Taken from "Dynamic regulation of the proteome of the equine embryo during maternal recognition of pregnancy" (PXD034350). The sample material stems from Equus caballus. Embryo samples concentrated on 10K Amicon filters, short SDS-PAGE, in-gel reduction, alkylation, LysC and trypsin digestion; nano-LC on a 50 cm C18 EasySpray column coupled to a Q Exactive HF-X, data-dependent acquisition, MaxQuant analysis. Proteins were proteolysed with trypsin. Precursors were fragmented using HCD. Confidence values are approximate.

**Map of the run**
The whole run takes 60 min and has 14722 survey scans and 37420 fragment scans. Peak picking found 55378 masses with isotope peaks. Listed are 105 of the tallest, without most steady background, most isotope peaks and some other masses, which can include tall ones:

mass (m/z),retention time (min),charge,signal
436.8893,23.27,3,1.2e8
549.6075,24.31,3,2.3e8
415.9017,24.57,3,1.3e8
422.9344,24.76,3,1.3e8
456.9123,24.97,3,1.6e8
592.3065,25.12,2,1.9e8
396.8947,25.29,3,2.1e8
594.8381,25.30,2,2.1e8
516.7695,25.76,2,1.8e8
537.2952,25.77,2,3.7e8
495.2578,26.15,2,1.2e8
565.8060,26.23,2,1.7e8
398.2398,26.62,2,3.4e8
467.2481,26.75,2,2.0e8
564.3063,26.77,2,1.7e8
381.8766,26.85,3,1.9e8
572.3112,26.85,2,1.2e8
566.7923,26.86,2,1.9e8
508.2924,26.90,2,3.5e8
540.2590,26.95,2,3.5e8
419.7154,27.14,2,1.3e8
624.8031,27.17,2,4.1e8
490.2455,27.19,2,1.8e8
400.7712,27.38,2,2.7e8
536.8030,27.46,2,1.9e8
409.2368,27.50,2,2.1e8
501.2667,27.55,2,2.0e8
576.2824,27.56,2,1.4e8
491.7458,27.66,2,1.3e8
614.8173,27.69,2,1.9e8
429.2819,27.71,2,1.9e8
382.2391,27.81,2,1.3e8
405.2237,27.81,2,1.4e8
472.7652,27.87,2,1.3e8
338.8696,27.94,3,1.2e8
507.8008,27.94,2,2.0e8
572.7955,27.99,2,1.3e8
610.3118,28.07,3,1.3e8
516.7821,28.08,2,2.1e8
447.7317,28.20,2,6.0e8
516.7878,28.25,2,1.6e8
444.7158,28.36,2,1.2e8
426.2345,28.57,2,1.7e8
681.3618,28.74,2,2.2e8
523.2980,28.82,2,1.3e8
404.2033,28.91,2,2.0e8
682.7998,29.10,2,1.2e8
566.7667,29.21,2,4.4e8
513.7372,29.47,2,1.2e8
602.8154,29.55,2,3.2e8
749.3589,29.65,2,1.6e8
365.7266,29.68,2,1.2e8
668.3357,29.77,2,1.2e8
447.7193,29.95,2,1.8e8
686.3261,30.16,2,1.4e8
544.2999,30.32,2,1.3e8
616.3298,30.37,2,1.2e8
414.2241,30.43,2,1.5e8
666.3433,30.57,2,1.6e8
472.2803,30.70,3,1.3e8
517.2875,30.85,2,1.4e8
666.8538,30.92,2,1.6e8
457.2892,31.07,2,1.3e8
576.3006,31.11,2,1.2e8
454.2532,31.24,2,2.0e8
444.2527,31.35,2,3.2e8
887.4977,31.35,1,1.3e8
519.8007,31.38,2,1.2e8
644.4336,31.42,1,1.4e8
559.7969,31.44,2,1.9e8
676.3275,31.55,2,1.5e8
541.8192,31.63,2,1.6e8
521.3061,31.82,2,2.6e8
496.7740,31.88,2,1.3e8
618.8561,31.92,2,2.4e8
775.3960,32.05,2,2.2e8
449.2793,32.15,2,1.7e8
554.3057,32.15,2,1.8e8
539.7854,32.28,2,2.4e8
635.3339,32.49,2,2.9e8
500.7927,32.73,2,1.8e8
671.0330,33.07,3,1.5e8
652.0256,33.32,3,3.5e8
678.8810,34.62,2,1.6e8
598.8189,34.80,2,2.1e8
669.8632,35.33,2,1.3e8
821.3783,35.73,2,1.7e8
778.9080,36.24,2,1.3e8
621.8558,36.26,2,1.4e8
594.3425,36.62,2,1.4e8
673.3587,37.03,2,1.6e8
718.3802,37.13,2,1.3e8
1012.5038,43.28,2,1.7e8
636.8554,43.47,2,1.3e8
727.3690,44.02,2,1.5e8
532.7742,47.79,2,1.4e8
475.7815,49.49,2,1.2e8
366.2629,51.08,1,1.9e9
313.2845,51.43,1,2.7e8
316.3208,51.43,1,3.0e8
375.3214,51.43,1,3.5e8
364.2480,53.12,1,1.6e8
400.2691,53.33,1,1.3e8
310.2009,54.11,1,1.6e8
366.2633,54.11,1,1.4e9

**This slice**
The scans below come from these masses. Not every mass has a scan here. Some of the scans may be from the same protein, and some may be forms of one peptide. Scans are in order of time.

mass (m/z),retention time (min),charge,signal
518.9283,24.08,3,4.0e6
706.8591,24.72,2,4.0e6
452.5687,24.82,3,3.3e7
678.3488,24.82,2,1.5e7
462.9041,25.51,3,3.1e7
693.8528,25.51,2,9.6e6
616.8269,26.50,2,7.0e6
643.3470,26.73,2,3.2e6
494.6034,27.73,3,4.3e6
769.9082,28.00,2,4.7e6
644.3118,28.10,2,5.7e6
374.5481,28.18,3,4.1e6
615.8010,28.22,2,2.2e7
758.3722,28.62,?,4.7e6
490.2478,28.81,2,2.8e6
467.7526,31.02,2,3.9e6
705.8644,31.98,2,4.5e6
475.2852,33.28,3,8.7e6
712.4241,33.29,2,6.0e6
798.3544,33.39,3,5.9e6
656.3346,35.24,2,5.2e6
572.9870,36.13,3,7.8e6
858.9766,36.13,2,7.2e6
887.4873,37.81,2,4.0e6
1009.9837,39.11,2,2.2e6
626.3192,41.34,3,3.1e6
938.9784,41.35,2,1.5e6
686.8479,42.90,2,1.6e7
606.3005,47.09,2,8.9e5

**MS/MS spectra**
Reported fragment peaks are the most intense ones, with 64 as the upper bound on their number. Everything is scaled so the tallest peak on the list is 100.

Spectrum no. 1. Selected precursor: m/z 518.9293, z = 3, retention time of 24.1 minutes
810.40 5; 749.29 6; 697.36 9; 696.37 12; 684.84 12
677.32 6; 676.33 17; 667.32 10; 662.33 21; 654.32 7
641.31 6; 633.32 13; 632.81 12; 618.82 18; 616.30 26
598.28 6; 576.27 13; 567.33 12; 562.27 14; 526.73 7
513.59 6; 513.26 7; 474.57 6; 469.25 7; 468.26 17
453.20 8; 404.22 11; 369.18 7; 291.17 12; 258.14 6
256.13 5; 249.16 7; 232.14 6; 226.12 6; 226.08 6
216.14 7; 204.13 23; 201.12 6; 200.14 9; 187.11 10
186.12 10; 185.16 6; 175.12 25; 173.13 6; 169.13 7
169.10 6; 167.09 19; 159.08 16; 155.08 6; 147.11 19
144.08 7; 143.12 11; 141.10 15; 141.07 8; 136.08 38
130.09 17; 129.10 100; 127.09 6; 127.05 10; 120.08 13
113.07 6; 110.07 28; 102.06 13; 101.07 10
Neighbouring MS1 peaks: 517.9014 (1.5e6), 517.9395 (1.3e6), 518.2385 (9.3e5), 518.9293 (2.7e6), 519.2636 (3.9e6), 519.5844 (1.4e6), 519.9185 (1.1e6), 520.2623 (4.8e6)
Peak identities: {"101.07": "imm(Q)", "102.06": "imm(E)", "175.12": "y1", "226.12": "b4-NH3++", "369.18": "b3", "404.22": "y4", "468.26": "b4", "567.33": "b5", "616.30": "y6", "696.37": "b6", "810.40": "b7"}
Call: RPDVVENQPDAASR isolated at M+1 - 90%
Protein: Methionine adenosyltransferase 2 subunit beta (MAT2B, A0A3Q2GW29)

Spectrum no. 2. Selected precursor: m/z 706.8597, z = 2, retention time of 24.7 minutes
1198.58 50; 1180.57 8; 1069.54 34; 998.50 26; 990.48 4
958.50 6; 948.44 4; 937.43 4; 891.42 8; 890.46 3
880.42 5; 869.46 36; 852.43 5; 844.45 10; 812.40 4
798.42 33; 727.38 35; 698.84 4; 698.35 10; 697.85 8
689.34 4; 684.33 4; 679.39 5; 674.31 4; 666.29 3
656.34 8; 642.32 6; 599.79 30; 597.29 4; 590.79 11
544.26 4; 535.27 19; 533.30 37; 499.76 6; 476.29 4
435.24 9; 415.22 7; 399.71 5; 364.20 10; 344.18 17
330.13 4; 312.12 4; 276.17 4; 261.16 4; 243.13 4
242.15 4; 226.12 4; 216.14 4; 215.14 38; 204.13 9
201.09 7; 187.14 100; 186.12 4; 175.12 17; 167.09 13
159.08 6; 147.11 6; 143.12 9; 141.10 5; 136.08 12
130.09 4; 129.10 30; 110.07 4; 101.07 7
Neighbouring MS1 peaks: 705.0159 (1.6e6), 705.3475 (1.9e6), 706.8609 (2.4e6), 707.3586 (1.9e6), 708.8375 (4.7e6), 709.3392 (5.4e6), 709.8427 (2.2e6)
Peak identities: {"110.07": "imm(H)", "159.08": "int GT", "175.12": "y1", "187.14": "a2", "201.09": "int EA", "215.14": "b2", "243.13": "int IE", "276.17": "y2", "312.12": "int EAE-H2O", "330.13": "int EAE", "344.18": "b3", "364.20": "y6++", "399.71": "y7++", "415.22": "b4", "435.24": "y8++", "476.29": "y4", "499.76": "y9++", "533.30": "y5", "535.27": "y10++", "544.26": "b5", "590.79": "y11-H2O++", "597.29": "b6-H2O", "599.79": "y11++", "656.34": "y12++", "697.85": "prec-H2O++", "698.35": "prec-H2O++ isotope", "727.38": "y6", "798.42": "y7", "852.43": "y8-NH3", "869.46": "y8", "880.42": "b8", "937.43": "b9", "998.50": "y9", "1069.54": "y10", "1180.57": "y11-H2O", "1198.58": "y11"}
Call: TIEAEAAH[+57.0215]GTVTR - 90%
Protein: Isocitrate dehydrogenase [NADP] (IDH2, A0A5F5PUT8)

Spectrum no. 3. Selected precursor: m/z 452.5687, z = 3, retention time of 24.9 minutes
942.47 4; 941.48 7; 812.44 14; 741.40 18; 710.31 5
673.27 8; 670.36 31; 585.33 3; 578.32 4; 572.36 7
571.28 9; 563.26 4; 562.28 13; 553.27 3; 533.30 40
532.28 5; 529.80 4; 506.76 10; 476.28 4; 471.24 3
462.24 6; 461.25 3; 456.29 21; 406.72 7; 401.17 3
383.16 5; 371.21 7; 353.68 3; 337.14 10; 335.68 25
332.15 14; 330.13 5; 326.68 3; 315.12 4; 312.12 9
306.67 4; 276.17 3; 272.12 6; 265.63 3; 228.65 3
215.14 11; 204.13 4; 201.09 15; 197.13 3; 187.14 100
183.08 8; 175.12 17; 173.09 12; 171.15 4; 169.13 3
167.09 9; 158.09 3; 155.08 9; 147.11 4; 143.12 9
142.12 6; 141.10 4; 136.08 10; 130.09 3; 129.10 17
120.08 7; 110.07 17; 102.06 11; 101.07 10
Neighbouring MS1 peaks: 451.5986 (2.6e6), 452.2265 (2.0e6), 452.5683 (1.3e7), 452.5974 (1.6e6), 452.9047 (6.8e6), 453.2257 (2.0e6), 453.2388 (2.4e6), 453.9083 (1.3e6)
Against scan 2, this peptide measures about 57.02 Da lighter. Recurring here: that scan's b2, y1, y2, y4 and y5. Shifted by that mass, divided by the ion's charge: scan 2's y6 to 670.36, y6++ to 335.68, y7 to 741.40, y7++ to 371.21, y8 to 812.44.
Peak identities: {"102.06": "imm(E)", "110.07": "imm(H)", "158.09": "y1-NH3", "173.09": "int EA-CO", "175.12": "y1", "183.08": "int EA-H2O", "187.14": "a2", "197.13": "b2-H2O", "201.09": "int EA", "215.14": "b2", "272.12": "int AEA", "276.17": "y2", "312.12": "int EAE-H2O", "326.68": "y6-H2O++", "330.13": "int EAE", "335.68": "y6++", "371.21": "y7++", "401.17": "int EAEA", "406.72": "y8++", "462.24": "y9-H2O++", "471.24": "y9++", "476.28": "y4", "506.76": "y10++", "533.30": "y5", "562.28": "y11-H2O++", "571.28": "y11++", "670.36": "y6", "741.40": "y7", "812.44": "y8", "941.48": "y9"}
Call: TIEAEAAHGTVTR - 99%
Protein: Isocitrate dehydrogenase [NADP] (IDH2, A0A5F5PUT8)

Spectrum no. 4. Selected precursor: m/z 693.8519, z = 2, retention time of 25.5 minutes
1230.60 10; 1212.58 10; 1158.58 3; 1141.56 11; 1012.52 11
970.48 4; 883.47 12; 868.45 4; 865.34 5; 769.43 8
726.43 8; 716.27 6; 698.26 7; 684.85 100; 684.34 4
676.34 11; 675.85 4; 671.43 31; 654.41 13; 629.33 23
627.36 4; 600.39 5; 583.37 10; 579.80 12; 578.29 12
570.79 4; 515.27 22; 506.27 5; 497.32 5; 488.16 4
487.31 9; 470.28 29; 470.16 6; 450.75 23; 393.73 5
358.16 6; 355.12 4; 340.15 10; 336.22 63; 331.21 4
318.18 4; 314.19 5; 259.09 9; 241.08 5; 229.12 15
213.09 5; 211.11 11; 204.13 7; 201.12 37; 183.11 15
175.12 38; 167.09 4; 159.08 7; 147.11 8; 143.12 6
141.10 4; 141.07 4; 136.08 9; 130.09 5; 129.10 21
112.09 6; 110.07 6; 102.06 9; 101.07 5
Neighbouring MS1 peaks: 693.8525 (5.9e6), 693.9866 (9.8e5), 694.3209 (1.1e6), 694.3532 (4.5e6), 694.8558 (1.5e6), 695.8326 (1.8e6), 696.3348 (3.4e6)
Peak identities: {"102.06": "a1", "112.09": "imm(R-NH3)", "175.12": "y1", "201.12": "a2", "211.11": "b2-H2O", "229.12": "b2", "241.08": "int EE-H2O", "259.09": "int EE", "314.19": "y2-NH3", "336.22": "y6++", "340.15": "b3-H2O", "358.16": "b3", "393.73": "y7++", "450.75": "y8++", "470.28": "y4-NH3", "487.31": "y4", "506.27": "y9-H2O++", "515.27": "y9++", "570.79": "y10-H2O++", "579.80": "y10++", "583.37": "y5-NH3", "600.39": "y5", "629.33": "y11++", "654.41": "y6-NH3", "671.43": "y6", "684.85": "prec-H2O++", "698.26": "b6-H2O", "716.27": "b6", "769.43": "y7-NH3", "883.47": "y8-NH3", "1012.52": "y9-NH3", "1141.56": "y10-NH3", "1158.58": "y10", "1212.58": "b11"}
Call: EVEENDAIGVRR - 99%
Protein: isopentenyl-diphosphate Delta-isomerase (IDI1, F6S2D0)

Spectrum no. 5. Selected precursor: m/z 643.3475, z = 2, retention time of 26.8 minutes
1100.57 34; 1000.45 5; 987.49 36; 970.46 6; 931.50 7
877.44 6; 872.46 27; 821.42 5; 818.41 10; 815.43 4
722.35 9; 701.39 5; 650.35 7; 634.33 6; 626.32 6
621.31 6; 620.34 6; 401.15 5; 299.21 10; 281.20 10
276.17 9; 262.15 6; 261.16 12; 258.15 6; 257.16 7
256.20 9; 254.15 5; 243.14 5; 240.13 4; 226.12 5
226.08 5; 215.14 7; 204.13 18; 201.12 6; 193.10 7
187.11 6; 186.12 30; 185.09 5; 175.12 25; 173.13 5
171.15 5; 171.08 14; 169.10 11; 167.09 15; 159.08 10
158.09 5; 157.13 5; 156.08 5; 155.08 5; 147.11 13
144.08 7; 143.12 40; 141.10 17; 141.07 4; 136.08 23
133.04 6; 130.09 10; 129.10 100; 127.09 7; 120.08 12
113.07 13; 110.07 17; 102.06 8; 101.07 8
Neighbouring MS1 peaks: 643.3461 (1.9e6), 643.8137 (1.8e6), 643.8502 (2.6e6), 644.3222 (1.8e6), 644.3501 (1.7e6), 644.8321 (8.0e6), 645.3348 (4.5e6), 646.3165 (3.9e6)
Peak identities: {"101.07": "imm(Q)", "158.09": "y1-NH3", "169.10": "b2-NH3", "175.12": "y1", "186.12": "b2", "281.20": "b3-H2O", "299.21": "b3", "701.39": "y5", "815.43": "y6", "872.46": "y7", "970.46": "y8-NH3", "987.49": "y8", "1100.57": "y9"}
Call: GKLDGNQD[+57.0215]LIR - 70%; alternatively something else - 30%
Protein: Isocitrate dehydrogenase [NADP] (IDH2, A0A5F5PUT8), if the peptide is right

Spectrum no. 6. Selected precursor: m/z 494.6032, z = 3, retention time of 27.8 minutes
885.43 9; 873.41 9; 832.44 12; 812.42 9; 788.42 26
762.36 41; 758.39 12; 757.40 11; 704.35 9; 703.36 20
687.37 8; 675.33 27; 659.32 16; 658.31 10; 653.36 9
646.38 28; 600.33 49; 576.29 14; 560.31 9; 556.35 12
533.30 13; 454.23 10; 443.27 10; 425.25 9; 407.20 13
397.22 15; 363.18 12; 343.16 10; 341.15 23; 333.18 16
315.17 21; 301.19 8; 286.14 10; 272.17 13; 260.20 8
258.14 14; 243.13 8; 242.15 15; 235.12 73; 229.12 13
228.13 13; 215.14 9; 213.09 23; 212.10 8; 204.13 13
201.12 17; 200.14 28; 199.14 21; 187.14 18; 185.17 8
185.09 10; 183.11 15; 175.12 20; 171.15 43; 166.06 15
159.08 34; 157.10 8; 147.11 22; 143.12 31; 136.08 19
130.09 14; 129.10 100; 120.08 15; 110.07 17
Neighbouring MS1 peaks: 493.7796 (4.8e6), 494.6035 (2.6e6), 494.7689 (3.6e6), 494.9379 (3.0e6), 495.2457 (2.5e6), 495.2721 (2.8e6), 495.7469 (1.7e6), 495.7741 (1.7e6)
Peak identities: {"129.10": "y1-H2O", "130.09": "y1-NH3", "147.11": "y1", "260.20": "y2", "425.25": "b4-H2O", "443.27": "b4", "556.35": "b5", "600.33": "y5", "653.36": "b6-NH3", "812.42": "y7"}
Call: KNVTLNPDPNEIK - 90%
Protein: isopentenyl-diphosphate Delta-isomerase (IDI1, F6S2D0)

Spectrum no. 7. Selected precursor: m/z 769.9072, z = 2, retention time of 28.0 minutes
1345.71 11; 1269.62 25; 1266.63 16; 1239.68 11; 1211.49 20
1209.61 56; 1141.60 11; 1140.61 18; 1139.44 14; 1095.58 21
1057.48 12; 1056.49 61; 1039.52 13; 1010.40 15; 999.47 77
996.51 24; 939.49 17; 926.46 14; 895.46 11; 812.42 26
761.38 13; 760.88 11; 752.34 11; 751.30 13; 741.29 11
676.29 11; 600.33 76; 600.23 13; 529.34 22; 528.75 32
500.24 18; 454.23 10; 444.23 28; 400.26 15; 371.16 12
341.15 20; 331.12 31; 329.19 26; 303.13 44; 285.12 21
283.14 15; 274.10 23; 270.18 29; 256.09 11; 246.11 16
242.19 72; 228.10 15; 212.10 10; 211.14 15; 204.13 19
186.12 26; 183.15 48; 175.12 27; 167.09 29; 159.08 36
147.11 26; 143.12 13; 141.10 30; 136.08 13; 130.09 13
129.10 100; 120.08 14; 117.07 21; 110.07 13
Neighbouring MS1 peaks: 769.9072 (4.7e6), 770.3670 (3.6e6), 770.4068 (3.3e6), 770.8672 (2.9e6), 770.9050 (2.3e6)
Compared with scan 6, the neutral mass is about 57.01 Da heavier. Recurring here: that scan's y1, y5 and y7.
Peak identities: {"129.10": "y1-H2O", "130.09": "y1-NH3", "147.11": "y1", "242.19": "y2-H2O", "283.14": "b2-NH3", "600.33": "y5", "812.42": "y7", "926.46": "y8", "939.49": "b8", "1140.61": "y10", "1239.68": "y11"}
Call: K[+57.0215]NVTLNPDPNEIK - 75%; alternatively [+57.0215]-KNVTLNPDPNEIK - 5%; alternatively something else - 20%
Positional isomers that this scan does not fully resolve.
Protein: isopentenyl-diphosphate Delta-isomerase (IDI1, F6S2D0)

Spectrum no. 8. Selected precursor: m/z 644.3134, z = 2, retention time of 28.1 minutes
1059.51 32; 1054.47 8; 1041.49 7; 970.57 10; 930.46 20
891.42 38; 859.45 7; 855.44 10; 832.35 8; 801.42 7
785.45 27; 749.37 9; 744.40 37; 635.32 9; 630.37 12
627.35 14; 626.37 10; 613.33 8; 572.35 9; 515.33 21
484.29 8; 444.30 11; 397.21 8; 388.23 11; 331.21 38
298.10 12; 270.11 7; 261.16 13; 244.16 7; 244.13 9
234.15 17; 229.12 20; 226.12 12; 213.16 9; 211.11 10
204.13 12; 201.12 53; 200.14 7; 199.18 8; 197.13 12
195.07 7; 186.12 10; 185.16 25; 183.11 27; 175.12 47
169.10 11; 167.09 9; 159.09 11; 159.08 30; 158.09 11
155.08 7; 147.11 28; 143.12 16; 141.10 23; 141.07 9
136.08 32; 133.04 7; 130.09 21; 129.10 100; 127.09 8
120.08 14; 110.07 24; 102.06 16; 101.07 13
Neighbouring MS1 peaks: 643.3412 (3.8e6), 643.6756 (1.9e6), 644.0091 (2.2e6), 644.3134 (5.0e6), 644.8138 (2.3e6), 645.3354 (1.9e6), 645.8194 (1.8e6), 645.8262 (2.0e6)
Compared with scan 4, this peptide measures about 99.08 Da lighter. Recurring here: scan 4's b2 and y1. Shifted by that mass: that scan's y10 to 1059.51 (y9 here).
Peak identities: {"102.06": "a1", "158.09": "y1-NH3", "175.12": "y1", "201.12": "a2", "211.11": "b2-H2O", "229.12": "b2", "331.21": "y3", "444.30": "y4", "515.33": "y5", "613.33": "y6-NH3", "744.40": "y7", "930.46": "y8", "1041.49": "y9-H2O", "1059.51": "y9"}
Call: EVEE[+57.0215]NDAIGVR - 70%; alternatively something else - 30%
Protein: isopentenyl-diphosphate Delta-isomerase (IDI1, F6S2D0), if the peptide is right

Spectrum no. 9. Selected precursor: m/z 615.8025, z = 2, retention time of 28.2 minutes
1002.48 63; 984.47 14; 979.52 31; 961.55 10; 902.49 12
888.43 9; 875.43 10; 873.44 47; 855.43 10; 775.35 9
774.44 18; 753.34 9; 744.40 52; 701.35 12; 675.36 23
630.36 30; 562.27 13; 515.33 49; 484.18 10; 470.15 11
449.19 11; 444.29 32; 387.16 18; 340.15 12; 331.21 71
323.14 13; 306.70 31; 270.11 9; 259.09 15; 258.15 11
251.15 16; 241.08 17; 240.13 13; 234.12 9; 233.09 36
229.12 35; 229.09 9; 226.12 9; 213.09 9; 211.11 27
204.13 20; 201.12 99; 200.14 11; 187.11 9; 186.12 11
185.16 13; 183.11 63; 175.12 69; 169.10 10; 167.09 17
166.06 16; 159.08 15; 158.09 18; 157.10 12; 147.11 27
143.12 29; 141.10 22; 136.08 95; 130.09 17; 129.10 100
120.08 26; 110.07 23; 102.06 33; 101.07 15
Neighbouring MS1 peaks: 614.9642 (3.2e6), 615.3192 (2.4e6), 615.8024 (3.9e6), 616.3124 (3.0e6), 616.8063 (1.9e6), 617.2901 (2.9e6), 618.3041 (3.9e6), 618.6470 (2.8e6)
Compared with scan 4, this peptide measures about 156.10 Da lighter. The peaks in common include that scan's b2 and y1. Moved by the same mass: scan 4's y4 to 331.21 (y3 here), y5 to 444.29 (y4 here), y6 to 515.33 (y5 here), y10 to 1002.48 (y9 here).
Peak identities: {"102.06": "a1", "129.10": "int GV-CO", "157.10": "int GV", "158.09": "y1-NH3", "175.12": "y1", "201.12": "a2", "211.11": "b2-H2O", "229.12": "b2", "241.08": "int EE-H2O", "259.09": "int EE", "331.21": "y3", "340.15": "b3-H2O", "444.29": "y4", "515.33": "y5", "630.36": "y6", "744.40": "y7", "855.43": "y8-H2O", "873.44": "y8", "984.47": "y9-H2O", "1002.48": "y9"}
Call: EVEENDAIGVR - 99%
Protein: isopentenyl-diphosphate Delta-isomerase (IDI1, F6S2D0)

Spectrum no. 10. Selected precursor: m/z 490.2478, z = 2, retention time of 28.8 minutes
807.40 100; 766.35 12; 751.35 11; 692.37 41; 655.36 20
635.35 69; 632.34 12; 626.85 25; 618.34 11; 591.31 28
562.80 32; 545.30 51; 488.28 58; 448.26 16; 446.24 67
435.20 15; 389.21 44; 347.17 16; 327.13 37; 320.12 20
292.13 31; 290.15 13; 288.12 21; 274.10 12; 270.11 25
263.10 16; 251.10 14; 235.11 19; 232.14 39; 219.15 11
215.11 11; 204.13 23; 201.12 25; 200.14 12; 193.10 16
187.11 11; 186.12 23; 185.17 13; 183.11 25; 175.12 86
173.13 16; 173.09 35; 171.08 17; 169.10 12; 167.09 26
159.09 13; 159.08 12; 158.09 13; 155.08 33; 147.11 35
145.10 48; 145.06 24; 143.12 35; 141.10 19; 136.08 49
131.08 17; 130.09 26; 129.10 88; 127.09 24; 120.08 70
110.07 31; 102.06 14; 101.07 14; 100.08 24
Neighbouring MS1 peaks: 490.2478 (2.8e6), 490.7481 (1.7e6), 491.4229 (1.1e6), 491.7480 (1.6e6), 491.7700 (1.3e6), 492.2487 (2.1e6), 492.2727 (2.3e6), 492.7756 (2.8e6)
Peak identities: {"120.08": "imm(F)", "145.10": "a2", "155.08": "b2-H2O", "158.09": "y1-NH3", "173.09": "b2", "175.12": "y1", "270.11": "b3-H2O", "288.12": "b3", "347.17": "y2", "446.24": "y3", "545.30": "y4", "692.37": "y5", "807.40": "y6"}
Call: ATDFVVD[+57.0215]R - 60%; alternatively ATD[+57.0215]FVVDR - 5%; alternatively something else - 35%
Positional isomers that this scan does not fully resolve.
Protein: Isocitrate dehydrogenase [NADP] (IDH2, A0A5F5PUT8), if the peptide is right

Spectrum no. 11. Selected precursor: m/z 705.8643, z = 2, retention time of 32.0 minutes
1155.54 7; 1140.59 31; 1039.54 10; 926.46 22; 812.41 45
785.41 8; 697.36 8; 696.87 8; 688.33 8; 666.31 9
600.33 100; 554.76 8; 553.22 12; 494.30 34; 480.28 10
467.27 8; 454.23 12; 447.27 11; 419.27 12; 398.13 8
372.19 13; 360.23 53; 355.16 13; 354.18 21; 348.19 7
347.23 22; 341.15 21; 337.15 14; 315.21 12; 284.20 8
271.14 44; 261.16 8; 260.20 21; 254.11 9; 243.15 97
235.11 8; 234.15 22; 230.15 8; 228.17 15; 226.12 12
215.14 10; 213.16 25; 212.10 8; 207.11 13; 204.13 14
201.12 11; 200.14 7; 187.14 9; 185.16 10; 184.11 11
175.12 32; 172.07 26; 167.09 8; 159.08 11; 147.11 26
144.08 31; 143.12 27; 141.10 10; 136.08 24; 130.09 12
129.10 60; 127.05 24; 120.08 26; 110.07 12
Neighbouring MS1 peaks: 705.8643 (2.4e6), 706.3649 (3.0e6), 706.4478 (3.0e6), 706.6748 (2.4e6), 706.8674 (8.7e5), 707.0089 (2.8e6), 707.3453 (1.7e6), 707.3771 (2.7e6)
Against scan 6, the neutral mass is about 71.07 Da lighter. Recurring here: that scan's y1, y2, y5 and y7. Moved by the same mass: scan 6's b4 to 372.19 (b3 here).
Peak identities: {"129.10": "y1-H2O", "130.09": "y1-NH3", "144.08": "a1", "147.11": "y1", "172.07": "b1", "184.11": "int NP-CO", "187.14": "int TL-CO", "201.12": "int VT", "212.10": "int NP", "215.14": "int TL", "243.15": "a2", "254.11": "b2-NH3", "260.20": "y2", "271.14": "b2", "341.15": "int PNE", "354.18": "b3-H2O", "355.16": "b3-NH3", "372.19": "b3", "454.23": "int PNEI", "467.27": "b4-H2O", "553.22": "int PDPNE", "600.33": "y5", "666.31": "int PDPNEI", "812.41": "y7", "926.46": "y8", "1039.54": "y9", "1140.59": "y10"}
Call: [+57.0215]-NVTLNPDPNEIK - 85%; alternatively something else - 15%
Protein: isopentenyl-diphosphate Delta-isomerase (IDI1, F6S2D0)

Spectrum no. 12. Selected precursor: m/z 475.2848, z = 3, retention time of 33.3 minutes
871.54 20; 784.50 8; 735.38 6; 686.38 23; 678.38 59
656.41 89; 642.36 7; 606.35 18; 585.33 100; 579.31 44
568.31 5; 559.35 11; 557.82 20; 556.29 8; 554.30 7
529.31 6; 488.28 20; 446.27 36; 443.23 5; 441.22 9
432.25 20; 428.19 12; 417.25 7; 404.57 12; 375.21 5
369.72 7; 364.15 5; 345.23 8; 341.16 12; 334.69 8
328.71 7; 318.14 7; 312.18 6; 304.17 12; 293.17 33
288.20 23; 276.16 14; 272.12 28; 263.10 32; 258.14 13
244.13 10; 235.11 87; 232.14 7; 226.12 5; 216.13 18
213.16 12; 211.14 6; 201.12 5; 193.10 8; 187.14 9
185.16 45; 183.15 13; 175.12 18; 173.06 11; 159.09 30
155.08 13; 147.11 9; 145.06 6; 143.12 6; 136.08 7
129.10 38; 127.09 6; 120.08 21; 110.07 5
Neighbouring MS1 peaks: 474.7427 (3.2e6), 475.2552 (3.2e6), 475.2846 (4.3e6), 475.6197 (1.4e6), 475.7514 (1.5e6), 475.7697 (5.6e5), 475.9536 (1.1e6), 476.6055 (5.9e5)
Peak identities: {"159.09": "imm(W)", "175.12": "y1", "185.16": "a2", "213.16": "b2", "232.14": "y2", "328.71": "y6++", "341.16": "int PGW", "345.23": "y3", "404.57": "y11+++", "428.19": "int PGWS", "446.27": "y4", "529.31": "y9++", "556.29": "int PGWSK", "557.82": "y10++", "559.35": "y5", "606.35": "y11++", "656.41": "y6", "784.50": "y7", "871.54": "y8"}
Call: LVPGWSKPITIGR - 99%
Protein: Isocitrate dehydrogenase [NADP] (IDH2, A0A5F5PUT8)
Looks chimeric with: DFTPAELR [z=2] - b2 263.10, y2 288.20, b3 364.15, y3 417.25, y4 488.28, y5 585.33, y6 686.38

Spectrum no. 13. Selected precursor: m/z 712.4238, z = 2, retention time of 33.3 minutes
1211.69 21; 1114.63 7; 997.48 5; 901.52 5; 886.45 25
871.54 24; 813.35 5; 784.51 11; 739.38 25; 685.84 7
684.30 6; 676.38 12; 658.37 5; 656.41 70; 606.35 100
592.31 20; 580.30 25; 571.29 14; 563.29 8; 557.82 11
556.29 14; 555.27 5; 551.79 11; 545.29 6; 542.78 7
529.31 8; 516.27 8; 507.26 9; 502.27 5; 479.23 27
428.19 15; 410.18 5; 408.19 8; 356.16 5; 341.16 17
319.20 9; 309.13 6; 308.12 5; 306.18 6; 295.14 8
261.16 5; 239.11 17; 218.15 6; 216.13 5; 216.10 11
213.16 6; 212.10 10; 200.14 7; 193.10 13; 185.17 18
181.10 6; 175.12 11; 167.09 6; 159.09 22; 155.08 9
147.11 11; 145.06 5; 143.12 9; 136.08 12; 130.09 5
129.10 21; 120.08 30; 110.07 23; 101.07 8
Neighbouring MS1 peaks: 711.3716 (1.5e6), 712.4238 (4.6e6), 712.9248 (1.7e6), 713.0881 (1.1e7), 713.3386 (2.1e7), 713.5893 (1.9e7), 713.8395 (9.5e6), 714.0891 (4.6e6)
The same neutral mass as scan 12, at another charge and at about the same time. The peaks in common include scan 12's b2, y1, y6, y7, y8, y9++, y10++ and y11++.
Peak identities: {"159.09": "imm(W)", "175.12": "y1", "185.17": "a2", "213.16": "b2", "341.16": "int PGW", "428.19": "int PGWS", "529.31": "y9++", "556.29": "int PGWSK", "557.82": "y10++", "606.35": "y11++", "656.41": "y6", "784.51": "y7", "871.54": "y8", "1114.63": "y10", "1211.69": "y11"}
Call: LVPGWSKPITIGR - 99%
Protein: Isocitrate dehydrogenase [NADP] (IDH2, A0A5F5PUT8)

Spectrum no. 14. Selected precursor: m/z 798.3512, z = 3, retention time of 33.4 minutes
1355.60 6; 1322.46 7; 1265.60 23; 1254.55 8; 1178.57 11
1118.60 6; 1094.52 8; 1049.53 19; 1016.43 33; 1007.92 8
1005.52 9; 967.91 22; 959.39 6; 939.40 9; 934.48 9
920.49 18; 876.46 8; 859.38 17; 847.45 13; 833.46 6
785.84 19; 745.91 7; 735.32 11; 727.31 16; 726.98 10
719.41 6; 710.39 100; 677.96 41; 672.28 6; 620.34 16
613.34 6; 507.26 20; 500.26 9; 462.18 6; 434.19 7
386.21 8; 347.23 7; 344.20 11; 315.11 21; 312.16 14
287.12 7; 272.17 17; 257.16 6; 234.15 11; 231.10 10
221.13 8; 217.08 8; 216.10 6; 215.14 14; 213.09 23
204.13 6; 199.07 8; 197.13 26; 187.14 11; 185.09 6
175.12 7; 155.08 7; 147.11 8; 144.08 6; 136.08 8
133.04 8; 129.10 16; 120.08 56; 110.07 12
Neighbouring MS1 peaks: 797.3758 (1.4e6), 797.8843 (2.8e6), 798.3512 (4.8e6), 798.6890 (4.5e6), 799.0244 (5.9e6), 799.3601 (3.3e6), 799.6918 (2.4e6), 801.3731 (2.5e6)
Peak identities: {"110.07": "imm(H)", "120.08": "imm(F)", "133.04": "imm(C(cam))", "155.08": "int PG", "175.12": "y1", "187.14": "a2", "197.13": "b2-H2O", "215.14": "b2", "216.10": "int TN", "272.17": "y2", "315.11": "int PGC[+57.0215]", "344.20": "b3-H2O", "386.21": "y3", "462.18": "int FPGC[+57.0215]", "500.26": "y4", "613.34": "y5", "677.96": "y17+++", "710.39": "y6", "726.98": "y18+++", "727.31": "y18+++ isotope", "735.32": "y12++", "785.84": "y13++", "847.45": "y7", "859.38": "y14++", "934.48": "y8", "939.40": "y15++", "959.39": "y16-NH3++", "967.91": "y16++", "1007.92": "y17-NH3++", "1016.43": "y17++", "1094.52": "y9", "1254.55": "y10", "1355.60": "y11"}
Call: ITFPGC[+57.0215]FTNTC[+57.0215]C[+57.0215]SHPLNNPR - 90%
Protein: isopentenyl-diphosphate Delta-isomerase (IDI1, F6S2D0)
Looks chimeric with: ETVSEESNVLC[+57.0215]LSK [z=2] - y1 147.11, b2 231.10, y2 234.15, y3 347.23, y4 507.26, y5 620.34, y6 719.41, y7 833.46, y8 920.49, y9 1049.53, y10 1178.57, y11 1265.60

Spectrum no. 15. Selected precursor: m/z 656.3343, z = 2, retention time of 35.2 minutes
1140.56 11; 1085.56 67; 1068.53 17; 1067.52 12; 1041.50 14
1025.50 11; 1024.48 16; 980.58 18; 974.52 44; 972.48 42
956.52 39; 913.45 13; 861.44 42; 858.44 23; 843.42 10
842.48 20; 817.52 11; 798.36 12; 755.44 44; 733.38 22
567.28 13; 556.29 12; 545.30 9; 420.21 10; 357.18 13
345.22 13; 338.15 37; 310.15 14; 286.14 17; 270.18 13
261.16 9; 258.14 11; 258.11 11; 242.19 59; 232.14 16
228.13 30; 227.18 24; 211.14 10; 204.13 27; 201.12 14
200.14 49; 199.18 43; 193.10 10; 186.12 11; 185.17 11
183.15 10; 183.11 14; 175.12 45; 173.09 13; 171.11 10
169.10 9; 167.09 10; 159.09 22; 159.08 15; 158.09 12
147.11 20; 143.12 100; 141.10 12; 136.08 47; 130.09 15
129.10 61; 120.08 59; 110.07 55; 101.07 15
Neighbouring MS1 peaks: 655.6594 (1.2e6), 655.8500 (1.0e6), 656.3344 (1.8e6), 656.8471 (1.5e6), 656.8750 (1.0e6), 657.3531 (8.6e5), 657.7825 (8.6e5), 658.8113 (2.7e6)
Peak identities: none
Call: no reliable match

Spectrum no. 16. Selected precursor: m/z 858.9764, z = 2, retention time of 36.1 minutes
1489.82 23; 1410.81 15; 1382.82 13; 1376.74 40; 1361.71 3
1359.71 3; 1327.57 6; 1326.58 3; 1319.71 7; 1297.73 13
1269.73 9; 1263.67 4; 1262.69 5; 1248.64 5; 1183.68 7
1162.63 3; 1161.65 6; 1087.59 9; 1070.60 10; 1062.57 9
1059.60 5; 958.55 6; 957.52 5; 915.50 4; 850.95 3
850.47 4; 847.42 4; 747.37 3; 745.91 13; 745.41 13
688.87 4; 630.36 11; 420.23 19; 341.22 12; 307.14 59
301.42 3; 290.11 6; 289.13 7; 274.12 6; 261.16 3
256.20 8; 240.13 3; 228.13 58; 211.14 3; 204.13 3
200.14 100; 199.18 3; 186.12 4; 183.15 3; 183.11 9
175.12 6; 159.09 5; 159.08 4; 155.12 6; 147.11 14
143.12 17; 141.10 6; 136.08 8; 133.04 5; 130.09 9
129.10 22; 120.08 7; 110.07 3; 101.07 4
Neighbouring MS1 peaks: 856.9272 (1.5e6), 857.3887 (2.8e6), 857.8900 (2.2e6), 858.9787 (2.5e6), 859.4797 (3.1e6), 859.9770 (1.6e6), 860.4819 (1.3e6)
Peak identities: {"120.08": "imm(F)", "129.10": "y1-H2O", "130.09": "y1-NH3", "133.04": "imm(C(cam))", "147.11": "y1", "159.08": "int GT", "183.15": "int PI-CO", "200.14": "a2", "211.14": "int PI", "228.13": "b2", "274.12": "int IC[+57.0215]", "289.13": "y2-H2O", "290.11": "y2-NH3", "307.14": "y2", "341.22": "b3", "420.23": "y3", "630.36": "y5", "688.87": "y12++", "745.41": "y13++", "745.91": "y13++ isotope", "850.47": "prec-NH3++", "915.50": "y7", "958.55": "b9", "1059.60": "a10", "1062.57": "y8", "1087.59": "b10", "1161.65": "y9", "1262.69": "y10", "1269.73": "a12", "1297.73": "b12", "1319.71": "y11", "1359.71": "y12-NH3", "1376.74": "y12", "1382.82": "a13", "1410.81": "b13", "1489.82": "y13"}
Call: NILGGTVFREPIIC[+57.0215]K - 99%
Protein: Isocitrate dehydrogenase [NADP] (IDH2, A0A5F5PUT8)

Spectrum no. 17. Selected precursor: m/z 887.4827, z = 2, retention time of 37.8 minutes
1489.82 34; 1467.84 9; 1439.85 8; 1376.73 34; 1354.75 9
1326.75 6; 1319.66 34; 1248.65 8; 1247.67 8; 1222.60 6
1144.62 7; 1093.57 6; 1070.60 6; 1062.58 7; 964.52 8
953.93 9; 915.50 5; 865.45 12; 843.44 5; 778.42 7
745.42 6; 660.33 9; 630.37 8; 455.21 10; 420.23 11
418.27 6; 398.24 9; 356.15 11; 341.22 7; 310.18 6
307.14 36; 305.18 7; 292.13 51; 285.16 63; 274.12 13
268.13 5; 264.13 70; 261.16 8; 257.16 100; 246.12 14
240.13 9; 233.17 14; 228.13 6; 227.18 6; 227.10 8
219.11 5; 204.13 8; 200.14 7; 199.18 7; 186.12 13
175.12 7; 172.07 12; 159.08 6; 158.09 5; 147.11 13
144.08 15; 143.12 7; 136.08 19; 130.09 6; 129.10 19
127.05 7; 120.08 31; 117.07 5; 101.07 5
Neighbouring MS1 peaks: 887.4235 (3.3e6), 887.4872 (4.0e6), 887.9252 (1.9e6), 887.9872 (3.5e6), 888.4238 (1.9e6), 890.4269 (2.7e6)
Compared with scan 16, the neutral mass is about 57.01 Da heavier. The peaks in common include scan 16's y2, y3, y5, y7, y8, y12, y13 and y13++. Shifted by that mass: scan 16's b3 to 398.24, b10 to 1144.62, b12 to 1354.75, b13 to 1467.84.
Peak identities: {"120.08": "imm(F)", "129.10": "y1-H2O", "130.09": "y1-NH3", "144.08": "a1", "147.11": "y1", "159.08": "int GT", "172.07": "b1", "199.18": "int IL-CO", "227.10": "int EP", "227.18": "int IL", "228.13": "int LGG", "257.16": "a2", "268.13": "b2-NH3", "274.12": "int IC[+57.0215]", "285.16": "b2", "307.14": "y2", "341.22": "int ILGG", "398.24": "b3", "420.23": "y3", "630.37": "y5", "745.42": "y13++", "915.50": "y7", "1062.58": "y8", "1144.62": "b10", "1326.75": "a12", "1354.75": "b12", "1376.73": "y12", "1439.85": "a13", "1467.84": "b13", "1489.82": "y13"}
Call: [+57.0215]-NILGGTVFREPIIC[+57.0215]K - 80%; alternatively something else - 20%
Protein: Isocitrate dehydrogenase [NADP] (IDH2, A0A5F5PUT8), if the peptide is right

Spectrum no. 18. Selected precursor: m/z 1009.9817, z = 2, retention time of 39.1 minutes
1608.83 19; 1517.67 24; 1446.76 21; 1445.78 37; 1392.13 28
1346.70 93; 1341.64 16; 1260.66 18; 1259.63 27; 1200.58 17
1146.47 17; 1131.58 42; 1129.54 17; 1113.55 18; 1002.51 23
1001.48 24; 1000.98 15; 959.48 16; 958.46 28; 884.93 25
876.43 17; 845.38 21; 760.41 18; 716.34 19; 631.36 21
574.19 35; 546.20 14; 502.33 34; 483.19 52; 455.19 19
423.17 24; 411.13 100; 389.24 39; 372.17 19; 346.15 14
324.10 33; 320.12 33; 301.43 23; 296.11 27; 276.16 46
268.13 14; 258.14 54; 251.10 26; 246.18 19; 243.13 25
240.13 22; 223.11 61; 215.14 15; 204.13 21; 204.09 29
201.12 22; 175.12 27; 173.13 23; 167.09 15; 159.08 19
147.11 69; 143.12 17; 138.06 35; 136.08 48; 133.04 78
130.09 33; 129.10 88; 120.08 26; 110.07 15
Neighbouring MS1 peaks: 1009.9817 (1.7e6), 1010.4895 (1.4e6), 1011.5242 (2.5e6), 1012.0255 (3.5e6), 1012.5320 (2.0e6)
Peak identities: {"129.10": "y1-H2O", "130.09": "y1-NH3", "133.04": "imm(C(cam))", "136.08": "imm(Y)", "147.11": "y1", "215.14": "int EL-CO", "223.11": "a2", "243.13": "int EL", "251.10": "b2", "258.14": "y2-H2O", "276.16": "y2", "296.11": "int YC[+57.0215]-CO", "324.10": "int YC[+57.0215]", "372.17": "int EEL", "389.24": "y3", "411.13": "b3", "423.17": "int C[+57.0215]YV", "502.33": "y4", "546.20": "a4", "574.19": "b4", "631.36": "y5", "760.41": "y6", "876.43": "y14-NH3++", "884.93": "y14++", "1000.98": "prec-H2O++", "1001.48": "prec-NH3++", "1113.55": "y9-H2O", "1131.58": "y9", "1146.47": "b9", "1346.70": "y11", "1445.78": "y12", "1517.67": "b12", "1608.83": "y13"}
Call: SYC[+57.0215]YVSKEELEELLEK - 99%
Protein: isopentenyl-diphosphate Delta-isomerase (IDI1, F6S2D0)

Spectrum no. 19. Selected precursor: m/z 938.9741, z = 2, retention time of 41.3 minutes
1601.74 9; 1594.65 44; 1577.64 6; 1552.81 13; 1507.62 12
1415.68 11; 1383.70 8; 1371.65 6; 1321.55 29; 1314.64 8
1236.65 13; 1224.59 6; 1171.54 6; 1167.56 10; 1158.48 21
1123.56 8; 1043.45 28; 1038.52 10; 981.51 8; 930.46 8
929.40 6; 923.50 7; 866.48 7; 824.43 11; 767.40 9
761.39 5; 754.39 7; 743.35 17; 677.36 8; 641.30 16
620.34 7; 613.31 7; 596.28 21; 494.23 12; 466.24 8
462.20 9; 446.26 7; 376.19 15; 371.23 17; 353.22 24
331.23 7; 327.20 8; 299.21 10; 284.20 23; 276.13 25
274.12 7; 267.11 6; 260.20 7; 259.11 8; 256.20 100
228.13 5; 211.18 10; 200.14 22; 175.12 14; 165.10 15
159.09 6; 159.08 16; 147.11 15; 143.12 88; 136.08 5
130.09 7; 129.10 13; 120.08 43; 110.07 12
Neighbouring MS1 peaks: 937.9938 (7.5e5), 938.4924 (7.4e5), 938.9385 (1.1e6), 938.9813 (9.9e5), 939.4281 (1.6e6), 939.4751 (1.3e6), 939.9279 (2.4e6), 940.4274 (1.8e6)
Peak identities: {"110.07": "imm(H)", "120.08": "imm(F)", "129.10": "y1-H2O", "130.09": "y1-NH3", "147.11": "y1", "200.14": "a2", "228.13": "b2", "260.20": "y2", "331.23": "y3", "446.26": "y4", "466.24": "a4", "494.23": "b4", "613.31": "a5", "641.30": "b5", "754.39": "b6", "930.46": "prec-NH3++", "1123.56": "y10", "1171.54": "b10", "1236.65": "y11"}
Call: LNEHFLNTSDFLDAIK - 99%
Protein: Isocitrate dehydrogenase [NADP] (IDH2, A0A5F5PUT8)

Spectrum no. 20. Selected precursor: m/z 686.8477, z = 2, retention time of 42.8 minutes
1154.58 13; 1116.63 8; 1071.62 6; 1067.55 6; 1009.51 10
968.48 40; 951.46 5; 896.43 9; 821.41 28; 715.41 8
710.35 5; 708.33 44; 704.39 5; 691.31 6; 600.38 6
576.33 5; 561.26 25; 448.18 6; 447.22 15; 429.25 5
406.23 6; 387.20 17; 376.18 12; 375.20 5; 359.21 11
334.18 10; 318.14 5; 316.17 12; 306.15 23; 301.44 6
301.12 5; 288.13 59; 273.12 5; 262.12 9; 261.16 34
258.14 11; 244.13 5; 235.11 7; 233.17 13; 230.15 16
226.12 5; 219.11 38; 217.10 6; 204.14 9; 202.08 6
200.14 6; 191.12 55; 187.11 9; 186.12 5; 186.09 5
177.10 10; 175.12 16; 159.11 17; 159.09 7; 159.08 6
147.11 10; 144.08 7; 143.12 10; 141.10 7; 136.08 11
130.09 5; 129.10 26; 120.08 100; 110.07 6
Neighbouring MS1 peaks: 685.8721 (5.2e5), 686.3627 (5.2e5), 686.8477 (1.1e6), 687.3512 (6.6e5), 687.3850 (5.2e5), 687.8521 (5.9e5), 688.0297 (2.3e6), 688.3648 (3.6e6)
Peak identities: {"120.08": "imm(F)", "129.10": "y1-H2O", "130.09": "y1-NH3", "147.11": "y1", "159.11": "int SV-CO", "186.09": "int NA", "187.11": "int SV", "191.12": "a2", "217.10": "int FS-H2O", "219.11": "b2", "235.11": "int FS", "244.13": "y2-NH3", "261.16": "y2", "262.12": "int FN", "288.13": "b3-H2O", "301.12": "int NAD", "306.15": "b3", "316.17": "int FSV-H2O", "334.18": "int FSV", "375.20": "int LFN", "376.18": "y3", "387.20": "b4-H2O", "447.22": "y4", "448.18": "int FNAD", "561.26": "y5", "691.31": "y6-NH3", "708.33": "y6", "821.41": "y7", "951.46": "y8-NH3", "968.48": "y8", "1067.55": "y9", "1154.58": "y10"}
Call: AFSVFLFNADNK - 99%
Protein: isopentenyl-diphosphate Delta-isomerase (IDI1, F6S2D0)

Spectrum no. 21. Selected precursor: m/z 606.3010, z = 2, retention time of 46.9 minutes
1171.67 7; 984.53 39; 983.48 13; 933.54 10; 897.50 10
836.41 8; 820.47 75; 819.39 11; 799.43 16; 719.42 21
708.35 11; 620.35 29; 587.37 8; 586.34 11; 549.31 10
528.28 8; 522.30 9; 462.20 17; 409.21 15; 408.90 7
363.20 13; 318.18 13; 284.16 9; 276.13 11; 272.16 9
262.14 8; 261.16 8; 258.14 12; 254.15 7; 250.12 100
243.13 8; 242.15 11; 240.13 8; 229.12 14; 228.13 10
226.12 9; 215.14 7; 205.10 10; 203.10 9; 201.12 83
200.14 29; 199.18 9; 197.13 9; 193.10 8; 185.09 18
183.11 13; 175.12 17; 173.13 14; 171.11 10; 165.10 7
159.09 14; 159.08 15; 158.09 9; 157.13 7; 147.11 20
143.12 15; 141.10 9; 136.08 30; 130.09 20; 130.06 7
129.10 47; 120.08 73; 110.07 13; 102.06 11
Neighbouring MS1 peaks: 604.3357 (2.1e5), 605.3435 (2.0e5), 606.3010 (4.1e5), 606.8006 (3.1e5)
Peak identities: {"120.08": "imm(F)", "129.10": "y1-H2O", "130.09": "y1-NH3", "147.11": "y1", "201.12": "a2", "229.12": "b2", "262.14": "y2", "409.21": "y3", "462.20": "int FQE[+57.0215]", "522.30": "y4", "708.35": "y5", "819.39": "y6-NH3", "836.41": "y6", "983.48": "y7"}
Call: DIFQE[+57.0215]IFDK - 75%; alternatively something else - 25%
Protein: Isocitrate dehydrogenase [NADP] (IDH2, A0A5F5PUT8), if the peptide is right

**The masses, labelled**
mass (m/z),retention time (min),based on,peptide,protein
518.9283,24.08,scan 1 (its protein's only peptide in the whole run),RPDVVENQPDAASR isolated at M+1,MAT2B (rests on one peptide)
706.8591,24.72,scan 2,TIEAEAAH[+57.0215]GTVTR,IDH2
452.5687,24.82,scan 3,TIEAEAAHGTVTR,IDH2
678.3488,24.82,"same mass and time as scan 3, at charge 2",TIEAEAAHGTVTR,IDH2
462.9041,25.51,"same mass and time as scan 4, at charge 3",EVEENDAIGVRR,IDI1
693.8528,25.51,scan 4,EVEENDAIGVRR,IDI1
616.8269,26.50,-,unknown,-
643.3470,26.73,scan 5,GKLDGNQD[+57.0215]LIR (uncertain),"IDH2, if the peptide is right"
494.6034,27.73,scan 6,KNVTLNPDPNEIK,IDI1
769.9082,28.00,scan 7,K[+57.0215]NVTLNPDPNEIK (site uncertain),IDI1
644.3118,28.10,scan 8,EVEE[+57.0215]NDAIGVR (uncertain),"IDI1, if the peptide is right"
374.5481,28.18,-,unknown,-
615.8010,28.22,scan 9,EVEENDAIGVR,IDI1
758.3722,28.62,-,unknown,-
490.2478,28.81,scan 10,ATDFVVD[+57.0215]R (uncertain),"IDH2, if the peptide is right"
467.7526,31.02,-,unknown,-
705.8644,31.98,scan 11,[+57.0215]-NVTLNPDPNEIK,IDI1
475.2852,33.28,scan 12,LVPGWSKPITIGR,IDH2
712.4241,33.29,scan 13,LVPGWSKPITIGR,IDH2
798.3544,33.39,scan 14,ITFPGC[+57.0215]FTNTC[+57.0215]C[+57.0215]SHPLNNPR,IDI1
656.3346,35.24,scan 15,unknown,-
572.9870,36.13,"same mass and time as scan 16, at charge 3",NILGGTVFREPIIC[+57.0215]K,IDH2
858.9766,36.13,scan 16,NILGGTVFREPIIC[+57.0215]K,IDH2
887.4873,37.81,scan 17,[+57.0215]-NILGGTVFREPIIC[+57.0215]K (uncertain),"IDH2, if the peptide is right"
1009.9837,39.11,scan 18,SYC[+57.0215]YVSKEELEELLEK,IDI1
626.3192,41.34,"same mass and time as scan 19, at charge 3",LNEHFLNTSDFLDAIK,IDH2
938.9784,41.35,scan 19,LNEHFLNTSDFLDAIK,IDH2
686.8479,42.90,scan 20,AFSVFLFNADNK,IDI1
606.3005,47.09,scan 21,DIFQE[+57.0215]IFDK (uncertain),"IDH2, if the peptide is right"

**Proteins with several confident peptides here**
- Scans 2, 3, 12, 13, 16 and 19: 4 peptides of Isocitrate dehydrogenase [NADP] (IDH2, A0A5F5PUT8). These scans cover residues 161-175, 180-192, 361-373 and 447-462 of its 472 residues. Scans 5, 10, 17 and 21 may belong here too.
- Scans 4, 6, 7, 9, 11, 14, 18 and 20: 7 peptides of isopentenyl-diphosphate Delta-isomerase (IDI1, F6S2D0). These scans cover residues 119-130, 141-172 and 223-251 of its 293 residues. Scan 8 may belong here too.